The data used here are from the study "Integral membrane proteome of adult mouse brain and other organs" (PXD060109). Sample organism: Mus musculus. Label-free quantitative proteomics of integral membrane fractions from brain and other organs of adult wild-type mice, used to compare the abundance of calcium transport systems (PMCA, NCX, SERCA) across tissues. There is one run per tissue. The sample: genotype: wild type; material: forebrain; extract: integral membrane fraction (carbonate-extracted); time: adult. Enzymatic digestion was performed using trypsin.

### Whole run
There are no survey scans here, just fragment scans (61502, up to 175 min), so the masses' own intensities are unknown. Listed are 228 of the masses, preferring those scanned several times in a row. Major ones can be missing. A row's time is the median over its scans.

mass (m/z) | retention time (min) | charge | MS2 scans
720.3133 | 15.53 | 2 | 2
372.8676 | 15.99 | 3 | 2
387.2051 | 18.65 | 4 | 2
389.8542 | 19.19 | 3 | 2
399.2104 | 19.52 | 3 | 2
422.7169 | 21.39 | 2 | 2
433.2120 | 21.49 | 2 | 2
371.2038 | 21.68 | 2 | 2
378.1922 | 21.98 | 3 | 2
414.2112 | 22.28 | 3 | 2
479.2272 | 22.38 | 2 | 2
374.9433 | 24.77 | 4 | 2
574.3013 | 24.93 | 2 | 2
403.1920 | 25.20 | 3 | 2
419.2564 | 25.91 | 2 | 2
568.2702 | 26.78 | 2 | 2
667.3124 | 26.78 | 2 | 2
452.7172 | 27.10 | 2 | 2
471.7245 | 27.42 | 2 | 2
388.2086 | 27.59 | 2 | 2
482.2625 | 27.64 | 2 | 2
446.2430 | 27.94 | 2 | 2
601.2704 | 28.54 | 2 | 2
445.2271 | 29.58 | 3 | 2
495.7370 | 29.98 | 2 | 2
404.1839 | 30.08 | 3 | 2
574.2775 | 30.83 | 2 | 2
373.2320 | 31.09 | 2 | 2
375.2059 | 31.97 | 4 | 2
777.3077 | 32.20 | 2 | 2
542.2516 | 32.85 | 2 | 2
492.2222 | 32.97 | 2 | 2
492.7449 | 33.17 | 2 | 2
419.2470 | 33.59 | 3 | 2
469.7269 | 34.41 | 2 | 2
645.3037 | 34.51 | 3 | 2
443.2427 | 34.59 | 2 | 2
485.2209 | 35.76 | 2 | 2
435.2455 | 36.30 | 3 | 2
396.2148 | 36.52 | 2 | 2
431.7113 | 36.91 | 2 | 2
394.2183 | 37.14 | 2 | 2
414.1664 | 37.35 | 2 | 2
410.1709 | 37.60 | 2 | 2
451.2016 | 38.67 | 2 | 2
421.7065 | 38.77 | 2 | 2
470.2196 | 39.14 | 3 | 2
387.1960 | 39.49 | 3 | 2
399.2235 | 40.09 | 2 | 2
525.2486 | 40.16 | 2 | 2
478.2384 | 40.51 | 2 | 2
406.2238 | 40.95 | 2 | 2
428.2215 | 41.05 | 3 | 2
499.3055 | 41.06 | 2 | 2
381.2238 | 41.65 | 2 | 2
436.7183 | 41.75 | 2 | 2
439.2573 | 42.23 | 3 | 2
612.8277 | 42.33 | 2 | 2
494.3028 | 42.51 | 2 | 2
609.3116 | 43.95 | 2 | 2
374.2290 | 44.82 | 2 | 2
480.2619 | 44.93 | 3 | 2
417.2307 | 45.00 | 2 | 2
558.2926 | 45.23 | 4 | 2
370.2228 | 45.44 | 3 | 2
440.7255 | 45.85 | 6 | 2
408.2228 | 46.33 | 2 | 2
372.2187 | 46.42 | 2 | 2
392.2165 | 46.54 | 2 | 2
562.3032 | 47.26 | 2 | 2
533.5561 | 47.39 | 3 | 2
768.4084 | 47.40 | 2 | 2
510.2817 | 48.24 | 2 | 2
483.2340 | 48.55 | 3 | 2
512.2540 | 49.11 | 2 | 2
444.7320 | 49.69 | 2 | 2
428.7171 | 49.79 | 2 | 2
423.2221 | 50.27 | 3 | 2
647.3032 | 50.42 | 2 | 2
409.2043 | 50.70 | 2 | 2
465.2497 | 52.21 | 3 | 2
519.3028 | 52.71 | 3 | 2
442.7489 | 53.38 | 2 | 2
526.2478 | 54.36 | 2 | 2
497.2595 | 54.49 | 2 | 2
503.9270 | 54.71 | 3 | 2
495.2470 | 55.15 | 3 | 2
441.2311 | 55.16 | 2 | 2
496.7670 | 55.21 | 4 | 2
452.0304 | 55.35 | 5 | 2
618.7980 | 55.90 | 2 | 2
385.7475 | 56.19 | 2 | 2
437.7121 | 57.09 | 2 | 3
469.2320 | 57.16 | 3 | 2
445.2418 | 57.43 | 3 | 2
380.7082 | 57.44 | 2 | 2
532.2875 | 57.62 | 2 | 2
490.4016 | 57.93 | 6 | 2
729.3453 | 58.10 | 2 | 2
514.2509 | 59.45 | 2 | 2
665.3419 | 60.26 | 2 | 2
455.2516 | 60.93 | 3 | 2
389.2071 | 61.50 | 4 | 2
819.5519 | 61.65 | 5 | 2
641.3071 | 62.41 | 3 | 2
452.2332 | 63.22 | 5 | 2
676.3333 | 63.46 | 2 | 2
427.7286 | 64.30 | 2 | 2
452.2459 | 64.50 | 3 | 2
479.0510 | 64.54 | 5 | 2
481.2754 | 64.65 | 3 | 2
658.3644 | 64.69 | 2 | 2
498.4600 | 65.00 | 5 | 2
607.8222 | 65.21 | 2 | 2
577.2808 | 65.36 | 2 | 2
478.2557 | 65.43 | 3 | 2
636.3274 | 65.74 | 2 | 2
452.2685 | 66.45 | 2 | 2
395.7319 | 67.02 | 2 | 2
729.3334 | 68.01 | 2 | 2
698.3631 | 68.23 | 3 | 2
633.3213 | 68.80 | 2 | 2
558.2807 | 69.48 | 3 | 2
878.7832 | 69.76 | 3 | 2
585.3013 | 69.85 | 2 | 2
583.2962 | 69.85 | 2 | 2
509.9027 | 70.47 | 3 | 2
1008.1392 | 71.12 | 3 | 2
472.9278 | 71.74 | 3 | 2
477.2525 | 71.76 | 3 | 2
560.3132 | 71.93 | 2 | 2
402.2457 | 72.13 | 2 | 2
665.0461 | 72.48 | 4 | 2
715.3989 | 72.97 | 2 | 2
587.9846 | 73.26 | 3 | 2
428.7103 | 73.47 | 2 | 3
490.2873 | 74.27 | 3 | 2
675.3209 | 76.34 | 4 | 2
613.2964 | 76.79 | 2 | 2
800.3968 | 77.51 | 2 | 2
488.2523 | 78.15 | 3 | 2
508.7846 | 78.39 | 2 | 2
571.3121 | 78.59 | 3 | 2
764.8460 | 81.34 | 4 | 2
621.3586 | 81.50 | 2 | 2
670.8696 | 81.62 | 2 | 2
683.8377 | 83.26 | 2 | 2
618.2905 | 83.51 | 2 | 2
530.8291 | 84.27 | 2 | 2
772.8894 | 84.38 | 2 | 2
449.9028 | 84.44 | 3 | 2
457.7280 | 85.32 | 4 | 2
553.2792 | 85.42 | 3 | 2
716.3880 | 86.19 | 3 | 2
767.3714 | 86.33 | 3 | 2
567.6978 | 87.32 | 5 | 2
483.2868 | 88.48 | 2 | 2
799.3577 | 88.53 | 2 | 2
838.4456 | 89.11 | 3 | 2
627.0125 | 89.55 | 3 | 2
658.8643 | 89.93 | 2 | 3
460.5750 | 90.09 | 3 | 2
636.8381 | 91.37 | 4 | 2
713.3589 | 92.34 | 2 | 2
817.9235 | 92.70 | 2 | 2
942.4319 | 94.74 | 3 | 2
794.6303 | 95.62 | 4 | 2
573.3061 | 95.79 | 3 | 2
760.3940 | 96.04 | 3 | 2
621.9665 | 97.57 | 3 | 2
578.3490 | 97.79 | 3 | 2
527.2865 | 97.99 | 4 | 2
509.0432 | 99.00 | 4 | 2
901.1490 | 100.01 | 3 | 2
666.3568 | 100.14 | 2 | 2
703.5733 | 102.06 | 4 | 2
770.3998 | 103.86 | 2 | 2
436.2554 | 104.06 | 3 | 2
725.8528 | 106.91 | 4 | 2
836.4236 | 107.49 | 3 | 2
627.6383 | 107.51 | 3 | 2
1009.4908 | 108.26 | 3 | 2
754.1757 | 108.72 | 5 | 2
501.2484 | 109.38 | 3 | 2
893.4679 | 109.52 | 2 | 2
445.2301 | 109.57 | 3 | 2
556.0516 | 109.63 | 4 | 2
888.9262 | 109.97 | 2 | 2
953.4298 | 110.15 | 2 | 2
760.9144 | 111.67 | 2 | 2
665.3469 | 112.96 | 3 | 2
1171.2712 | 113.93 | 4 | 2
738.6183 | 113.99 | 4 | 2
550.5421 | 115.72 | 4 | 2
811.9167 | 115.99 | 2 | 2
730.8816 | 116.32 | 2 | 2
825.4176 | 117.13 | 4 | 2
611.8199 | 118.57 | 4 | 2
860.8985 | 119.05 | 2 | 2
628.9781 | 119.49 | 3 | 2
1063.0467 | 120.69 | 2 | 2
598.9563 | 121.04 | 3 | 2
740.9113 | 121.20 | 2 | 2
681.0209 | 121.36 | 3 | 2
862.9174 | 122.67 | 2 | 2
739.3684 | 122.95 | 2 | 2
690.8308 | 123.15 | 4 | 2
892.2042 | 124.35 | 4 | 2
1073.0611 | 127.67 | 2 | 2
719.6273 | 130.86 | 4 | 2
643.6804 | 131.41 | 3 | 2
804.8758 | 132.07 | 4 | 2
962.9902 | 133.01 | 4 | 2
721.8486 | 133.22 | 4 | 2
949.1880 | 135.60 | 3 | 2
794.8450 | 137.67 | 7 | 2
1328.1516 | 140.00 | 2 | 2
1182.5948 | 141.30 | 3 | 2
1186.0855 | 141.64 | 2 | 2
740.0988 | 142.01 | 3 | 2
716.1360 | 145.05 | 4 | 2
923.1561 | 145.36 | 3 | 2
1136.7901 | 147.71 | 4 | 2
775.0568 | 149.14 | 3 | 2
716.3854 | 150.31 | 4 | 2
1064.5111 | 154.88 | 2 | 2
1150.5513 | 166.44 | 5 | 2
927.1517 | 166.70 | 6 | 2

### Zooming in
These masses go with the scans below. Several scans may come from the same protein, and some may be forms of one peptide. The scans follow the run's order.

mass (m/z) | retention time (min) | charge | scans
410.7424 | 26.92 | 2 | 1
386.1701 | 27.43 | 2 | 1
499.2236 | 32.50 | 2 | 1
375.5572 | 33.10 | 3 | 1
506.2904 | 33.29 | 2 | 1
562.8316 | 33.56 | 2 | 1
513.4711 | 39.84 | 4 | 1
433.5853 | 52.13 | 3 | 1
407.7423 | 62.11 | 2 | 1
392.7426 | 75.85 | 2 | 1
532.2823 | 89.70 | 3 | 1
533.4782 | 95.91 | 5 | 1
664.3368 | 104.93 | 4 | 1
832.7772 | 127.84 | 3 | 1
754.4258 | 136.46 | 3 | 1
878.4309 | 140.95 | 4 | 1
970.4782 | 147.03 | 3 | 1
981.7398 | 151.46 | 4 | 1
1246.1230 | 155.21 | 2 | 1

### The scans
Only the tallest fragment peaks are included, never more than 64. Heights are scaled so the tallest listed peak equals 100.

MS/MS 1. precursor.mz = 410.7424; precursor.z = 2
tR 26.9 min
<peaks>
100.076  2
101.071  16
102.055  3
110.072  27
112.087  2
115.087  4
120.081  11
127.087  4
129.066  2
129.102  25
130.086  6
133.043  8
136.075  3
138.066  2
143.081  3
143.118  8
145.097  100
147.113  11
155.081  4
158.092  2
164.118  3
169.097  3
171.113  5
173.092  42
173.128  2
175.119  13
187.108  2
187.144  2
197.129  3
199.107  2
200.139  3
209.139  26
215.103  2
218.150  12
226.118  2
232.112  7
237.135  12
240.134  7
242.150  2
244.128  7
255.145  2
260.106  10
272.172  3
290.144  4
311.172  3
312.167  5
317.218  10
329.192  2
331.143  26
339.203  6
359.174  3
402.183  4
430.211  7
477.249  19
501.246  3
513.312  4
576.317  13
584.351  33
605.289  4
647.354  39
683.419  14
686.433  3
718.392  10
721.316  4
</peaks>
Fragment matches: {"175.119": "y1 +R", "272.172": "y2 +P", "329.192": "y3 +G", "513.312": "y5 +AI", "584.351": "y6 +A", "683.419": "y7 +V", "237.135": "b2 +HV", "158.092": "y1-NH3", "255.145": "y2-NH3", "312.167": "y3-NH3", "209.139": "a2", "242.150": "int. VAA", "339.203": "int. AIGP", "110.072": "imm(H)", "112.087": "imm(R-NH3)"}
Leading candidate: HVAAIGPR
Estimated confidence: 99%
From: Phosphatidylinositol 4-kinase alpha (Pi4ka, E9Q3L2)

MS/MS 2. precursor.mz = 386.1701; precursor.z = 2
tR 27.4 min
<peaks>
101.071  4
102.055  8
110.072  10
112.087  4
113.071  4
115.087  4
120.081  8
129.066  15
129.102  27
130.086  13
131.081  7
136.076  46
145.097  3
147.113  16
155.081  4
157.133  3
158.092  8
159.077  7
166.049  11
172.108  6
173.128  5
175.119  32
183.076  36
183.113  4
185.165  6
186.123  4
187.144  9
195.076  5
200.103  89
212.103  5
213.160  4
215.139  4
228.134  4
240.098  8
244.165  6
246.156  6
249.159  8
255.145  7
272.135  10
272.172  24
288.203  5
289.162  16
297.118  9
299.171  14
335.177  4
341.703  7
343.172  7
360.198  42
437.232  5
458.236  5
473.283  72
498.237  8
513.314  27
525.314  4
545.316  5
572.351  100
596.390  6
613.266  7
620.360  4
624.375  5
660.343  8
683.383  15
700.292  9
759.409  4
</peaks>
Fragment matches: {"147.113": "y1 +K", "335.177": "y3 +GM", "498.237": "y4 +Y", "613.266": "y5 +D", "700.292": "y6 +S", "159.077": "b2 +AS", "129.102": "y1-H2O", "130.086": "y1-NH3", "131.081": "a2", "136.076": "imm(Y)"}
Leading candidate: ASDYGMK
Estimated confidence: 90%
From: Malectin (Mlec, Q6ZQI3)

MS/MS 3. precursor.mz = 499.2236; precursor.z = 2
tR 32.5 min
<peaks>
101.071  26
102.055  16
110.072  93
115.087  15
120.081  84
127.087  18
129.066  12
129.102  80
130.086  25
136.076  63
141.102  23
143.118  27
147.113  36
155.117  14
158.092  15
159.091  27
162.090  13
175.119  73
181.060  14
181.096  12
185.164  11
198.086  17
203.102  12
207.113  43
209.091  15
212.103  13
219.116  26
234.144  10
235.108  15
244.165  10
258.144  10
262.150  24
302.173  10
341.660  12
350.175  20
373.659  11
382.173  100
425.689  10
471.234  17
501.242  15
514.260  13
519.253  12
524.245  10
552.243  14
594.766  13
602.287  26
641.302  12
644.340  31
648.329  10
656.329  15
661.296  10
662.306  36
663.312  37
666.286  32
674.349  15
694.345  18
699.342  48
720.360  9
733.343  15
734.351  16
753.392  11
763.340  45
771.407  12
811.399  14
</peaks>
Fragment matches: {"175.119": "y1 +R", "552.243": "y4 +M[+15.9949]TE", "666.286": "y5 +N", "763.340": "y6 +P", "382.173": "y6++", "425.689": "y7++ +S", "235.108": "b2 +FS", "158.092": "y1-NH3", "602.287": "y5-CH4SO", "699.342": "y6-CH4SO", "350.175": "y6-CH4SO++", "373.659": "y6-NH3++", "207.113": "a2", "102.055": "imm(E)", "120.081": "imm(F)"}
Leading candidate: FSPNM[+15.9949]TER
Estimated confidence: 99%
From: Phosphatidylinositol 4-kinase alpha (Pi4ka, E9Q3L2)

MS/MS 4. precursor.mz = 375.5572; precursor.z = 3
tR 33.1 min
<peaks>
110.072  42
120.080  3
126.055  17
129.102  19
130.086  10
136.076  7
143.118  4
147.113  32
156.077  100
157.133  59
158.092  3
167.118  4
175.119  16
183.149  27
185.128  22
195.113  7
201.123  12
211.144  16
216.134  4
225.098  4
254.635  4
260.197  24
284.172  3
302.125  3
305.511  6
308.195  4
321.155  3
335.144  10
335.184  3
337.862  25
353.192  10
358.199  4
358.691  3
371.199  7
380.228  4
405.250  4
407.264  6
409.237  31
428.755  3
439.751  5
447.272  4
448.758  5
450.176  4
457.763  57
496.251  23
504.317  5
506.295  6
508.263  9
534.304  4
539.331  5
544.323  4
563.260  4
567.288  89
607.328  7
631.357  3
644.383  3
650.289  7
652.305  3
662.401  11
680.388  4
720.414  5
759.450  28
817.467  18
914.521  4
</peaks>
Fragment matches: {"156.077": "y1 +H", "284.172": "y2 +K", "508.263": "y4 +HS", "254.635": "y4++", "607.328": "y5 +V", "720.414": "y6 +L", "817.467": "y7 +P", "409.237": "y7++", "914.521": "y8 +P", "457.763": "y8++", "305.511": "y8+++", "506.295": "y9++ +P", "337.862": "y9+++", "211.144": "b2 +IP", "308.195": "b3 +P", "405.250": "b4 +P", "353.192": "y3-H2O", "448.758": "y8-H2O++", "183.149": "a2", "167.118": "int. PP-CO", "195.113": "int. PP", "216.134": "int. SK", "225.098": "int. HS", "407.264": "int. PPLV", "447.272": "int. PLVH", "504.317": "int. PPPLV", "534.304": "int. PLVHS", "544.323": "int. PPLVH", "631.357": "int. PPLVHS", "662.401": "int. PLVHSK", "110.072": "imm(H)"}
Leading candidate: IPPPLVHSKH
Estimated confidence: 99%
From: Creatine kinase U-type, mitochondrial (Ckmt1, P30275)

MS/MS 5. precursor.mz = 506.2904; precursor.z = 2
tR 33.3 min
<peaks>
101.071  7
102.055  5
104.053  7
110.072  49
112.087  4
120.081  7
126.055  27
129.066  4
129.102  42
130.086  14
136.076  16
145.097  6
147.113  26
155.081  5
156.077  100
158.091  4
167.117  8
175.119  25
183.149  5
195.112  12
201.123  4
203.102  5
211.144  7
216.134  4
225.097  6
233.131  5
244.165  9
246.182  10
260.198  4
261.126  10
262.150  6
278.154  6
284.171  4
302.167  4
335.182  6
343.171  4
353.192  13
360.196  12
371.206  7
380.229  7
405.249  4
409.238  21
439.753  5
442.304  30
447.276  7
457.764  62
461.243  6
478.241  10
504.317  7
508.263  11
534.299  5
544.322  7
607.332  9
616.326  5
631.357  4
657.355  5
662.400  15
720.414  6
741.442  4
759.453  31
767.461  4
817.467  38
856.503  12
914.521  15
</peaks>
Compared with scan 4, the neutral mass is about 113.08 Da lighter. Recurring here: that scan's y2, y4, y5, y6, y7, y7++, y8 and y8++. Shifted by that mass: scan 4's b3 to 195.112 (b2 here).
Fragment matches: {"156.077": "y1 +H", "284.171": "y2 +K", "371.206": "y3 +S", "508.263": "y4 +H", "607.332": "y5 +V", "720.414": "y6 +L", "817.467": "y7 +P", "409.238": "y7++", "914.521": "y8 +P", "457.764": "y8++", "195.112": "b2 +PP", "405.249": "b4 +PL", "504.317": "b5 +V", "856.503": "b8 +HSK", "353.192": "y3-H2O", "167.117": "a2", "183.149": "int. PL-CO", "211.144": "int. PL", "216.134": "int. SK", "225.097": "int. HS", "534.299": "int. PLVHS", "544.322": "int. PPLVH", "631.357": "int. PPLVHS", "662.400": "int. PLVHSK", "110.072": "imm(H)"}
Leading candidate: PPPLVHSKH
Estimated confidence: 99%
From: Creatine kinase U-type, mitochondrial (Ckmt1, P30275)

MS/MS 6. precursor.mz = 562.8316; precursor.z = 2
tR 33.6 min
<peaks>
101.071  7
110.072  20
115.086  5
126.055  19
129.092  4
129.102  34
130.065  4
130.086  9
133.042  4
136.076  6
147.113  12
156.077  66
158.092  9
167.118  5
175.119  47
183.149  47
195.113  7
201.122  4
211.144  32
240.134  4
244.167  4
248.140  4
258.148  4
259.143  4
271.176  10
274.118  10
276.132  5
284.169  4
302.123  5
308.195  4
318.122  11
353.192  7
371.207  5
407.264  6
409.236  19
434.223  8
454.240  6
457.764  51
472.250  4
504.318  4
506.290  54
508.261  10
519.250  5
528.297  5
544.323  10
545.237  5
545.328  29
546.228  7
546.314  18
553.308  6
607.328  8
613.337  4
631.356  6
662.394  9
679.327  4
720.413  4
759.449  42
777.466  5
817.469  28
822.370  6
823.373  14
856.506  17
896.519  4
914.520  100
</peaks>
The same neutral mass as scan 4, in a different charge state and at about the same time. Shared peaks include scan 4's y4, y5, y6, y7, y7++, y8, y8++ and y9++.
Fragment matches: {"156.077": "y1 +H", "284.169": "y2 +K", "371.207": "y3 +S", "508.261": "y4 +H", "607.328": "y5 +V", "720.413": "y6 +L", "817.469": "y7 +P", "409.236": "y7++", "914.520": "y8 +P", "457.764": "y8++", "506.290": "y9++ +P", "211.144": "b2 +IP", "308.195": "b3 +P", "353.192": "y3-H2O", "896.519": "y8-H2O", "183.149": "a2", "167.118": "int. PP-CO", "195.113": "int. PP", "407.264": "int. PPLV", "504.318": "int. PPPLV", "544.323": "int. PPLVH", "631.356": "int. PPLVHS", "662.394": "int. PLVHSK", "110.072": "imm(H)"}
Leading candidate: IPPPLVHSKH
Estimated confidence: 99%
From: Creatine kinase U-type, mitochondrial (Ckmt1, P30275)

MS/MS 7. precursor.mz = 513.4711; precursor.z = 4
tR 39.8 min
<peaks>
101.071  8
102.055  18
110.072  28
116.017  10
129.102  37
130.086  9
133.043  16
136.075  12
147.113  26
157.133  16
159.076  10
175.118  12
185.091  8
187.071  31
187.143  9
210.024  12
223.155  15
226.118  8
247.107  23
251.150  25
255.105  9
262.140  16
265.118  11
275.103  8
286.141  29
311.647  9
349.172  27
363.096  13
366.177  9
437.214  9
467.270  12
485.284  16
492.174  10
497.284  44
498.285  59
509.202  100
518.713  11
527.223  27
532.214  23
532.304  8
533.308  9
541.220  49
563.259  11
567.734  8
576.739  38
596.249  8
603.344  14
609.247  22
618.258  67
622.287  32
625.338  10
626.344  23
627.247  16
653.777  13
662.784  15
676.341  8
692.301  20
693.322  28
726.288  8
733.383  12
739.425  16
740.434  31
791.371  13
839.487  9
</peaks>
Fragment matches: no assignments
Leading candidate: unknown

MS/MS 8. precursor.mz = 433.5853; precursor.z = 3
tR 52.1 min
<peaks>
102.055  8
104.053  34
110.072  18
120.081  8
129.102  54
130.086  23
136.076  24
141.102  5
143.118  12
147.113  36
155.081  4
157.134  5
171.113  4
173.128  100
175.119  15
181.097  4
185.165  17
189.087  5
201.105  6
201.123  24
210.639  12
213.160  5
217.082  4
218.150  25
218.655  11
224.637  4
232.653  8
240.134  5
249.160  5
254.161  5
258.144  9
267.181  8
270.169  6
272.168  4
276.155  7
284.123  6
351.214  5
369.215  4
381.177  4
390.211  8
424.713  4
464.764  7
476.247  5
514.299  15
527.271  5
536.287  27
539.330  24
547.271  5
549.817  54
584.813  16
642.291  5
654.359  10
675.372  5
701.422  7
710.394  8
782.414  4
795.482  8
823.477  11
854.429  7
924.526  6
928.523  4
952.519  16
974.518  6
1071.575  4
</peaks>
Fragment matches: {"147.113": "y1 +K", "276.155": "y2 +E", "928.523": "y8", "464.764": "y8++", "514.299": "y9++ +V", "549.817": "y10++ +A", "201.123": "b2 +SL", "823.477": "b8", "129.102": "y1-H2O", "130.086": "y1-NH3", "258.144": "y2-H2O", "173.128": "a2", "795.482": "a8", "369.215": "int. PASL", "102.055": "imm(E)"}
Leading candidate: SLAVQRPASLEK
Estimated confidence: 99%
From: Phosphatidylinositol 4-kinase alpha (Pi4ka, E9Q3L2)

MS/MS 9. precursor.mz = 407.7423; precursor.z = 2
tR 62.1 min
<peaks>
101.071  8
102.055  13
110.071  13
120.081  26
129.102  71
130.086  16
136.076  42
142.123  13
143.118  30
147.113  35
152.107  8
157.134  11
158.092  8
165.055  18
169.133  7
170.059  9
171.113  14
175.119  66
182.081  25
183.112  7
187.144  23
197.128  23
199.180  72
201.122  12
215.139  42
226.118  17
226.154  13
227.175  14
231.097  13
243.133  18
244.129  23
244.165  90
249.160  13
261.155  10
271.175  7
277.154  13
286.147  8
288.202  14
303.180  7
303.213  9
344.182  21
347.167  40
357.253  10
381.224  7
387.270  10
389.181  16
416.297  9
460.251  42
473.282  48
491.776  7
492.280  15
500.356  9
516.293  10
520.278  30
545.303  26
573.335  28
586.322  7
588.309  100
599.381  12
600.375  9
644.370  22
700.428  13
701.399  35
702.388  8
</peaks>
Fragment matches: no assignments
Leading candidate: no reliable match

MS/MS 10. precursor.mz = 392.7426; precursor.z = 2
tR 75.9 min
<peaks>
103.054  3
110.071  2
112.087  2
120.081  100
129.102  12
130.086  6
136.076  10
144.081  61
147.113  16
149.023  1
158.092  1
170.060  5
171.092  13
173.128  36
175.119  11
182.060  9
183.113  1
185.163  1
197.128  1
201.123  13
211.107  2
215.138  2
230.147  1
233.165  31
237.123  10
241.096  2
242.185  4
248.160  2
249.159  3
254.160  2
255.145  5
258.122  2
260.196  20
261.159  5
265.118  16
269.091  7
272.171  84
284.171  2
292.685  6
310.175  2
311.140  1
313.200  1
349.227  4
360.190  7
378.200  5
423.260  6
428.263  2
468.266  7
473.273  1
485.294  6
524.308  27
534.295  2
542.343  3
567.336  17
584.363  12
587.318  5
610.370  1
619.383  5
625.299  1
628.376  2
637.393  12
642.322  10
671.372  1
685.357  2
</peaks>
Fragment matches: no assignments
Leading candidate: unassigned

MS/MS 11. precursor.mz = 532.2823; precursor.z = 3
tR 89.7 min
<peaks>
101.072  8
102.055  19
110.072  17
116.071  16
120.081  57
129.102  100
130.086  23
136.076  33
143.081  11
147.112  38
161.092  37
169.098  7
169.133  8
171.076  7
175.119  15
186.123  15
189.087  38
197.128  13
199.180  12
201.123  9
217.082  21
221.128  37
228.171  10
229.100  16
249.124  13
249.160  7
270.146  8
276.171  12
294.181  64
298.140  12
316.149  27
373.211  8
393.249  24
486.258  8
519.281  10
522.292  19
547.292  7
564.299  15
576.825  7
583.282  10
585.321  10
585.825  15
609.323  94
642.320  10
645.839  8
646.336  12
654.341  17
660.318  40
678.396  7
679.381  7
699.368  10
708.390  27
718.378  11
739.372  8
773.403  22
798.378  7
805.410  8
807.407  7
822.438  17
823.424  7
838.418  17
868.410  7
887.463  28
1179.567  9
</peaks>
Fragment matches: {"147.112": "y1 +K", "294.181": "y2 +F", "393.249": "y3 +V", "197.128": "y3++", "522.292": "y4 +E", "609.323": "y5 +S", "708.390": "y6 +V", "822.438": "y7 +N", "654.341": "y11++", "189.087": "b2 +TS", "660.318": "b6", "773.403": "b7 +L", "129.102": "y1-H2O", "130.086": "y1-NH3", "276.171": "y2-H2O", "805.410": "y7-NH3", "645.839": "y11-NH3++", "171.076": "b2-H2O", "270.146": "b3-H2O", "161.092": "a2", "217.082": "int. SE", "228.171": "int. VK", "298.140": "int. VSE-H2O", "316.149": "int. VSE", "486.258": "int. KEDL", "102.055": "imm(E)", "120.081": "imm(F)", "646.336": "y11-NH3++ 13C"}
Leading candidate: TSVKEDLNVSEVFK
Estimated confidence: 99%
From: Ras-related protein Rab-23 (Rab23, P35288)

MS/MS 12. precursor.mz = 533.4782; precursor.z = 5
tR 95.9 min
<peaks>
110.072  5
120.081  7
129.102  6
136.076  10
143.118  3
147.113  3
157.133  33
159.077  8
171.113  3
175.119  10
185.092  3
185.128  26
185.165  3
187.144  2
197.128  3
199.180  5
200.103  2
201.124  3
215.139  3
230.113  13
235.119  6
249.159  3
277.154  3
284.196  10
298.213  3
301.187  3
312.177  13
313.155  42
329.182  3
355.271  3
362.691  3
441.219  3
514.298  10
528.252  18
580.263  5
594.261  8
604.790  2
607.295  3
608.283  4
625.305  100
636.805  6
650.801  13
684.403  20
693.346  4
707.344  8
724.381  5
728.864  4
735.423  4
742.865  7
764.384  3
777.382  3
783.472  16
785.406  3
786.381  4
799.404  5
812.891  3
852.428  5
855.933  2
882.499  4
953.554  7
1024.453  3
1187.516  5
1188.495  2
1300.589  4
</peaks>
Fragment matches: {"175.119": "y1 +R", "312.177": "y2 +H", "441.219": "y3 +E", "528.252": "y4 +S", "625.305": "y5 +P", "313.155": "y5++", "724.381": "y6 +V", "362.691": "y6++", "852.428": "y8 +GA", "185.128": "b2 +AL", "298.213": "b3 +I", "604.790": "b11++", "742.865": "b13++ +LY", "799.404": "b14++ +I", "607.295": "y5-H2O", "608.283": "y5-NH3", "707.344": "y6-NH3", "157.133": "a2", "159.077": "int. TG", "185.092": "int. PS", "187.144": "int. LT-CO", "197.128": "int. VP", "215.139": "int. LT", "230.113": "int. TGA", "235.119": "int. PH", "249.159": "int. LY-CO", "277.154": "int. LY", "329.182": "int. TGAV", "110.072": "imm(H)", "136.076": "imm(Y)"}
Leading candidate: ALIPHC[+57.0215]SEGKDLYILTGAVPSEHR
Estimated confidence: 99%
From: Endonuclease domain-containing 1 protein (Endod1, Q8C522)
Probably co-isolated: IGIVGLPNVGK (2+), giving y1 147.113, b2 171.113, b3 284.196, y5 514.298, y7 684.403, y8 783.472

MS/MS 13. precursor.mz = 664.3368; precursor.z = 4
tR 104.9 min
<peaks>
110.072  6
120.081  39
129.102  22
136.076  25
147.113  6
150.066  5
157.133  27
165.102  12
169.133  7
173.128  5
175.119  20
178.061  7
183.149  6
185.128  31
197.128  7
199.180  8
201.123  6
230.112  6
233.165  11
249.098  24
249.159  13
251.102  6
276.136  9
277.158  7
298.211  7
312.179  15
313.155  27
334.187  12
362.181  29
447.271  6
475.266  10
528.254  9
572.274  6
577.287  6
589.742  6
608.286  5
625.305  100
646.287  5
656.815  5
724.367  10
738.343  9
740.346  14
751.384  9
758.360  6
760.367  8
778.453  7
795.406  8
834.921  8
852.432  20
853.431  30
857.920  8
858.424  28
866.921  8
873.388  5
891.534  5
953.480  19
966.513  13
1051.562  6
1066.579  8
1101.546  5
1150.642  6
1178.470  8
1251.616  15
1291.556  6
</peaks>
Against scan 12, this peptide measures about 9.04 Da lighter. Recurring here: that scan's b3, y1, y2, y4, y5, y5++, y6 and y8. Shifted by that mass, divided by the ion's charge: that scan's b13++ to 738.343.
Fragment matches: {"175.119": "y1 +R", "312.179": "y2 +H", "528.254": "y4 +SE", "625.305": "y5 +P", "313.155": "y5++", "724.367": "y6 +V", "795.406": "y7 +A", "852.432": "y8 +G", "953.480": "y9 +T", "1066.579": "y10 +L", "185.128": "b2 +AL", "298.211": "b3 +I", "362.181": "b10+++", "656.815": "b12++ +DL", "738.343": "b13++ +Y", "608.286": "y5-NH3", "157.133": "a2", "169.133": "int. VP-CO", "197.128": "int. VP", "230.112": "int. TGA", "110.072": "imm(H)", "136.076": "imm(Y)"}
Leading candidate: ALIPHC[+47.9847]SEGKDLYILTGAVPSEHR
Estimated confidence: 75%
Next best: something else - 25%
From: Endonuclease domain-containing 1 protein (Endod1, Q8C522), if the peptide is right

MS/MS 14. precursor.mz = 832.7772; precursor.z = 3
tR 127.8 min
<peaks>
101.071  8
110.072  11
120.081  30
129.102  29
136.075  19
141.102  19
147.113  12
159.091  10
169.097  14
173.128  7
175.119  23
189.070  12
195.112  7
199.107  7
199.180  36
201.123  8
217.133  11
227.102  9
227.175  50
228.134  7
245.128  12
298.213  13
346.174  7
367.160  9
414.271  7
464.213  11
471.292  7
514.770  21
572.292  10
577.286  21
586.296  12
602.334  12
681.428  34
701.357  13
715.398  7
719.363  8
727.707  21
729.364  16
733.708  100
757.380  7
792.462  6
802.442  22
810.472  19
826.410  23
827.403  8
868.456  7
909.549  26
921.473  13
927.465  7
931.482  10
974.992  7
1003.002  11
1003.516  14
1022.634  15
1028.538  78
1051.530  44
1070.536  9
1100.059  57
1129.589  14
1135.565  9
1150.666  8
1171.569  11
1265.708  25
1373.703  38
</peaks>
Fragment matches: {"175.119": "y1 +R", "602.334": "y5", "802.442": "y7 +SL", "931.482": "y8 +E", "1028.538": "y9 +P", "514.770": "y9++", "1129.589": "y10 +T", "1373.703": "y12 +PF", "868.456": "y15++ +SFK", "1003.002": "y18++ +GPD", "1051.530": "y19++ +P", "1100.059": "y20++ +P", "733.708": "y20+++", "1135.565": "y21++ +A", "227.175": "b2 +LL", "298.213": "b3 +A", "974.992": "b19-NH3++", "199.180": "a2", "141.102": "int. AP-CO", "169.097": "int. AP", "173.128": "int. SL-CO", "195.112": "int. PP", "199.107": "int. TP", "201.123": "int. SL", "217.133": "int. PF-CO", "227.102": "int. PE", "228.134": "int. NI", "245.128": "int. PF", "346.174": "int. PFT", "367.160": "int. PGPD", "464.213": "int. PPGPD", "120.081": "imm(F)"}
Leading candidate: LLAPPGPDSFKPFTPESLANIER
Estimated confidence: 99%
From: Sodium channel protein (Scn8a, F6U329)

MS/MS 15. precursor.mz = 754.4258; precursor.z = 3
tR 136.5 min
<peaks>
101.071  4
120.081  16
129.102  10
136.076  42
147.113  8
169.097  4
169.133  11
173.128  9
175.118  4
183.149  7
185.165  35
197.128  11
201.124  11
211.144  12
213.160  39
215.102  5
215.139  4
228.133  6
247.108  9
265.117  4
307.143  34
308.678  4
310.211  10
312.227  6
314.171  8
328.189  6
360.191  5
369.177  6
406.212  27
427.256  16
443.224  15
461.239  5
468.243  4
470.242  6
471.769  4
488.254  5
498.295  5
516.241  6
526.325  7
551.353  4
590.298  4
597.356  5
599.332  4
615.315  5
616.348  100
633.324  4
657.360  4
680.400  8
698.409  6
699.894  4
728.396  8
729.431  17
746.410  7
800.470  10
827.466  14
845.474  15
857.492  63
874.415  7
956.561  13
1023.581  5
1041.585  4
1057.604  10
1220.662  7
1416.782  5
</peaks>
Fragment matches: {"147.113": "y1 +K", "307.143": "y2 +C[+57.0215]", "406.212": "y3 +V", "616.348": "y5 +PI", "308.678": "y5++", "729.431": "y6 +I", "800.470": "y7 +A", "857.492": "y8 +G", "956.561": "y9 +V", "1057.604": "y10 +T", "1220.662": "y11 +Y", "1416.782": "y13 +PV", "213.160": "b2 +VL", "312.227": "b3 +V", "427.256": "b4 +D", "526.325": "b5 +V", "597.356": "b6 +A", "698.409": "b7 +T", "845.474": "b8 +F", "1041.585": "b10 +PV", "129.102": "y1-H2O", "699.894": "y13-H2O++", "680.400": "b7-H2O", "827.466": "b8-H2O", "1023.581": "b10-H2O", "185.165": "a2", "169.133": "int. PV-CO", "173.128": "int. TV-CO", "183.149": "int. IP-CO", "197.128": "int. PV", "201.124": "int. TV", "211.144": "int. IP", "215.102": "int. VD", "228.133": "int. VGA", "247.108": "int. YT-H2O", "265.117": "int. YT", "310.211": "int. PIV", "314.171": "int. VDV", "328.189": "int. LVD", "360.191": "int. PVY", "461.239": "int. PVYT", "470.242": "int. PIVC[+57.0215]", "120.081": "imm(F)", "136.076": "imm(Y)"}
Leading candidate: VLVDVATFPVYTVGAIPIVC[+57.0215]K
Estimated confidence: 99%
From: Endonuclease domain-containing 1 protein (Endod1, Q8C522)

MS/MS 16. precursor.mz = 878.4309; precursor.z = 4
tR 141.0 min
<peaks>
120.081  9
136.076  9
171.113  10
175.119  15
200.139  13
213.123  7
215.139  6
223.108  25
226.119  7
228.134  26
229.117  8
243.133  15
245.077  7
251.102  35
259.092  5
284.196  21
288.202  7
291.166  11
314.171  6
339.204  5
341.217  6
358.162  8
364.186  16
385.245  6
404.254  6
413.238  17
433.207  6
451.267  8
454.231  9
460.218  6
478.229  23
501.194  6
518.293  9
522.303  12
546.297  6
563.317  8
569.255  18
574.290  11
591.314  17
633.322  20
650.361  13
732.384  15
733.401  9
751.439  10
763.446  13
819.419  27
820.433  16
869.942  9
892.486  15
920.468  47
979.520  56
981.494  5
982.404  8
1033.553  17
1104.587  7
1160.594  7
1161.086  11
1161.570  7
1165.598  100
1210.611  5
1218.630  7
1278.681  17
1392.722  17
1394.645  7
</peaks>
Fragment matches: {"291.166": "y3 +GSK", "404.254": "y4 +L", "518.293": "y5 +N", "633.322": "y6 +D", "732.384": "y7 +V", "819.419": "y8 +S", "920.468": "y9 +T", "1033.553": "y10 +L", "1104.587": "y11 +A", "1218.630": "y12 +N", "171.113": "b2 +GL", "284.196": "b3 +L", "413.238": "b4 +E", "751.439": "b7 +PQI", "981.494": "b9 +DD", "1394.645": "b13", "385.245": "a4", "339.204": "int. PQI", "358.162": "int. EEV", "454.231": "int. PQID", "569.255": "int. PQIDD"}
Leading candidate: GLLEPQIDDPDSNLEEVIDEANALTSVDNLGSK
Estimated confidence: 99%
From: Endonuclease domain-containing 1 protein (Endod1, Q8C522)
Probably co-isolated: SYLNIWSELQAYIR (2+), giving y1 175.119, b2 251.102, y2 288.202, b3 364.186, y3 451.267, b4 478.229, y4 522.303, b5 591.314, y5 650.361, y6 763.446, y7 892.486, y8 979.520, y9 1165.598, y10 1278.681, y11 1392.722

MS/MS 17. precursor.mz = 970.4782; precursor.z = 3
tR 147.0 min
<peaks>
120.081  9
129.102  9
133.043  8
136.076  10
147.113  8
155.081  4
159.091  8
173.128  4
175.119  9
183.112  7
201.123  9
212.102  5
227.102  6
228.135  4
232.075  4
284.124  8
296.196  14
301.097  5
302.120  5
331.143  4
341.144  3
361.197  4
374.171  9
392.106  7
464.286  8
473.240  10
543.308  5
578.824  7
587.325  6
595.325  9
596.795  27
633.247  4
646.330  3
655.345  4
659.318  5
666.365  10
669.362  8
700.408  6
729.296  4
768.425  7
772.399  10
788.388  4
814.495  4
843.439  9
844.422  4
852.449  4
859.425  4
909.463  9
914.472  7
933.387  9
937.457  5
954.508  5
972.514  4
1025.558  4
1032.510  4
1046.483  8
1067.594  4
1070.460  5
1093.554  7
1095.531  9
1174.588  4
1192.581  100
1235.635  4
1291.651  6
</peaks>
Fragment matches: {"147.113": "y1 +K", "464.286": "y4 +GFI", "595.325": "y5 +M", "666.365": "y6 +A", "852.449": "y7 +W", "909.463": "y8 +G", "1095.531": "y10 +GE", "1192.581": "y11 +P", "596.795": "y11++", "1291.651": "y12 +V", "646.330": "y12++", "937.457": "y25+++", "201.123": "b2 +VT", "972.514": "b8", "129.102": "y1-H2O", "183.112": "b2-H2O", "296.196": "b3-H2O", "669.362": "b6-H2O", "768.425": "b7-H2O", "954.508": "b8-H2O", "1067.594": "b9-H2O", "173.128": "a2", "155.081": "int. PG", "227.102": "int. PE", "232.075": "int. AC[+57.0215]", "284.124": "int. PGE", "331.143": "int. C[+57.0215]AV", "341.144": "int. PGEG", "374.171": "int. PEF", "392.106": "int. AC[+57.0215]C[+57.0215]", "473.240": "int. PEFV", "659.318": "int. PEFVW", "772.399": "int. PEFVWL", "120.081": "imm(F)", "133.043": "imm(C(cam))", "159.091": "imm(W)"}
Leading candidate: VTIPEFVWLAAC[+57.0215]C[+57.0215]AVPGEGWAMGFIK
Estimated confidence: 90%
From: Endonuclease domain-containing 1 protein (Endod1, Q8C522)

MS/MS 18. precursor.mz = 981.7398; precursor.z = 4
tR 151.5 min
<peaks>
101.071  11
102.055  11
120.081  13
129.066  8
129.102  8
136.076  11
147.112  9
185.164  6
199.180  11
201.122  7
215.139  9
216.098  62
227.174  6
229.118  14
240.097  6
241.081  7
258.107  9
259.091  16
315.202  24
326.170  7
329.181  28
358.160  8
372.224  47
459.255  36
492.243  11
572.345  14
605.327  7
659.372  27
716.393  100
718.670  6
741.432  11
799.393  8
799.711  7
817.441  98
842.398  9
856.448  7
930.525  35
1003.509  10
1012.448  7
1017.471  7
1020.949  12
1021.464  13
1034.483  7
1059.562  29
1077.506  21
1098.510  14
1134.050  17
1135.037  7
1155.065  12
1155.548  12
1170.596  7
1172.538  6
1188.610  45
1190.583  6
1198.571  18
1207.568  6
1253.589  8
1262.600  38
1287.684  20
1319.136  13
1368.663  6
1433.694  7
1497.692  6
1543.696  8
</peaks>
Fragment matches: {"147.112": "y1 +K", "315.202": "y3 +PA", "372.224": "y4 +G", "459.255": "y5 +S", "572.345": "y6 +L", "659.372": "y7 +S", "716.393": "y8 +G", "817.441": "y9 +T", "930.525": "y10 +I", "1059.562": "y11 +E", "1188.610": "y12 +E", "1287.684": "y13 +V", "216.098": "b2 +TN", "329.181": "b3 +I", "492.243": "b4 +Y", "605.327": "b5 +L", "1172.538": "b10", "1543.696": "b13 +QKD", "1020.949": "b18++", "1077.506": "b19++ +L", "718.670": "b19+++", "1134.050": "b20++ +L", "1198.571": "b21++ +E", "799.393": "b21+++", "1262.600": "b22++ +Q", "1319.136": "b23++ +L", "1368.663": "b24++ +V", "1497.692": "b26++ +EE", "129.102": "y1-H2O", "201.122": "y2-NH3", "1170.596": "y12-H2O", "1017.471": "b9-H2O", "1012.448": "b18-NH3++", "1253.589": "b22-H2O++", "199.180": "int. LL-CO", "215.139": "int. IT", "227.174": "int. LL", "229.118": "int. LD", "240.097": "int. EQ-H2O", "241.081": "int. EE-H2O", "258.107": "int. EQ", "259.091": "int. EE", "326.170": "int. PDI", "358.160": "int. LDE", "101.071": "imm(Q)", "102.055": "imm(E)", "136.076": "imm(Y)"}
Leading candidate: TNIYLDEEGHQKDPDIGDLLEQLVEEITGSLSGPAK
Estimated confidence: 99%
From: Phosphatidylinositol 4-kinase alpha (Pi4ka, E9Q3L2)

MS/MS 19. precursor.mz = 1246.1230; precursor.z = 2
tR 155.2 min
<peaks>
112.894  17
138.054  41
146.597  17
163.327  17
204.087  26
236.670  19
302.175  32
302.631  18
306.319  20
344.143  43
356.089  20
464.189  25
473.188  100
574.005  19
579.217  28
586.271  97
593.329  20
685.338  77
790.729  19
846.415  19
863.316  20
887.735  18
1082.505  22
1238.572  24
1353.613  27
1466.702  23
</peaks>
Fragment matches: {"464.189": "y3 +C[+57.0215]ER", "579.217": "y4 +D", "1082.505": "y8", "1238.572": "y10 +GV", "1353.613": "y11 +D", "1466.702": "y12 +I", "344.143": "b3 +[+27.9949]-SEV", "473.188": "b4 +E", "586.271": "b5 +L", "685.338": "b6 +V"}
Leading candidate: [+27.9949]-SEVELVQLVIDGVNYLIDC[+57.0215]ER
Estimated confidence: 90%
From: Creatine kinase U-type, mitochondrial (Ckmt1, P30275)

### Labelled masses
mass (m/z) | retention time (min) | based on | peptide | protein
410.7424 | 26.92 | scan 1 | HVAAIGPR | Pi4ka
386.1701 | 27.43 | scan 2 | ASDYGMK | Mlec
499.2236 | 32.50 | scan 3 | FSPNM[+15.9949]TER | Pi4ka
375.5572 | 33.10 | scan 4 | IPPPLVHSKH | Ckmt1
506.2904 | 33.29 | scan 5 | PPPLVHSKH | Ckmt1
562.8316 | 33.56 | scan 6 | IPPPLVHSKH | Ckmt1
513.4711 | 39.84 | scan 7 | no label | -
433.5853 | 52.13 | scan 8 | SLAVQRPASLEK | Pi4ka
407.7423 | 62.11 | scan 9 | no label | -
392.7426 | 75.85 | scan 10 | no label | -
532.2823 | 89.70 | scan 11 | TSVKEDLNVSEVFK | Rab23
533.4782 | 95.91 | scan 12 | ALIPHC[+57.0215]SEGKDLYILTGAVPSEHR | Endod1
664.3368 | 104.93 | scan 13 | ALIPHC[+47.9847]SEGKDLYILTGAVPSEHR (uncertain) | Endod1, if the peptide is right
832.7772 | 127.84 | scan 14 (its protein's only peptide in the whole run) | LLAPPGPDSFKPFTPESLANIER | Scn8a (rests on one peptide)
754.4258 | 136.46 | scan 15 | VLVDVATFPVYTVGAIPIVC[+57.0215]K | Endod1
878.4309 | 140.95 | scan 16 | GLLEPQIDDPDSNLEEVIDEANALTSVDNLGSK | Endod1
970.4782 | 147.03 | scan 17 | VTIPEFVWLAAC[+57.0215]C[+57.0215]AVPGEGWAMGFIK | Endod1
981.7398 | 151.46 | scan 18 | TNIYLDEEGHQKDPDIGDLLEQLVEEITGSLSGPAK | Pi4ka
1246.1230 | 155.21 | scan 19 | [+27.9949]-SEVELVQLVIDGVNYLIDC[+57.0215]ER | Ckmt1

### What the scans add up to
- Scans 1, 3, 8 and 18: 4 peptides of Phosphatidylinositol 4-kinase alpha (Pi4ka, E9Q3L2). These scans cover residues 44-55, 1345-1352, 1696-1731 and 2064-2071 of its 2105 residues.
- Scans 4, 5, 6 and 19: 3 peptides of Creatine kinase U-type, mitochondrial (Ckmt1, P30275). These scans cover residues 379-399 and 409-418 of its 418 residues.
- Scans 12, 15, 16 and 17: 4 peptides of Endonuclease domain-containing 1 protein (Endod1, Q8C522). These scans cover residues 95-127, 185-208, 213-238 and 434-454 of its 501 residues. Scan 13 may belong here too.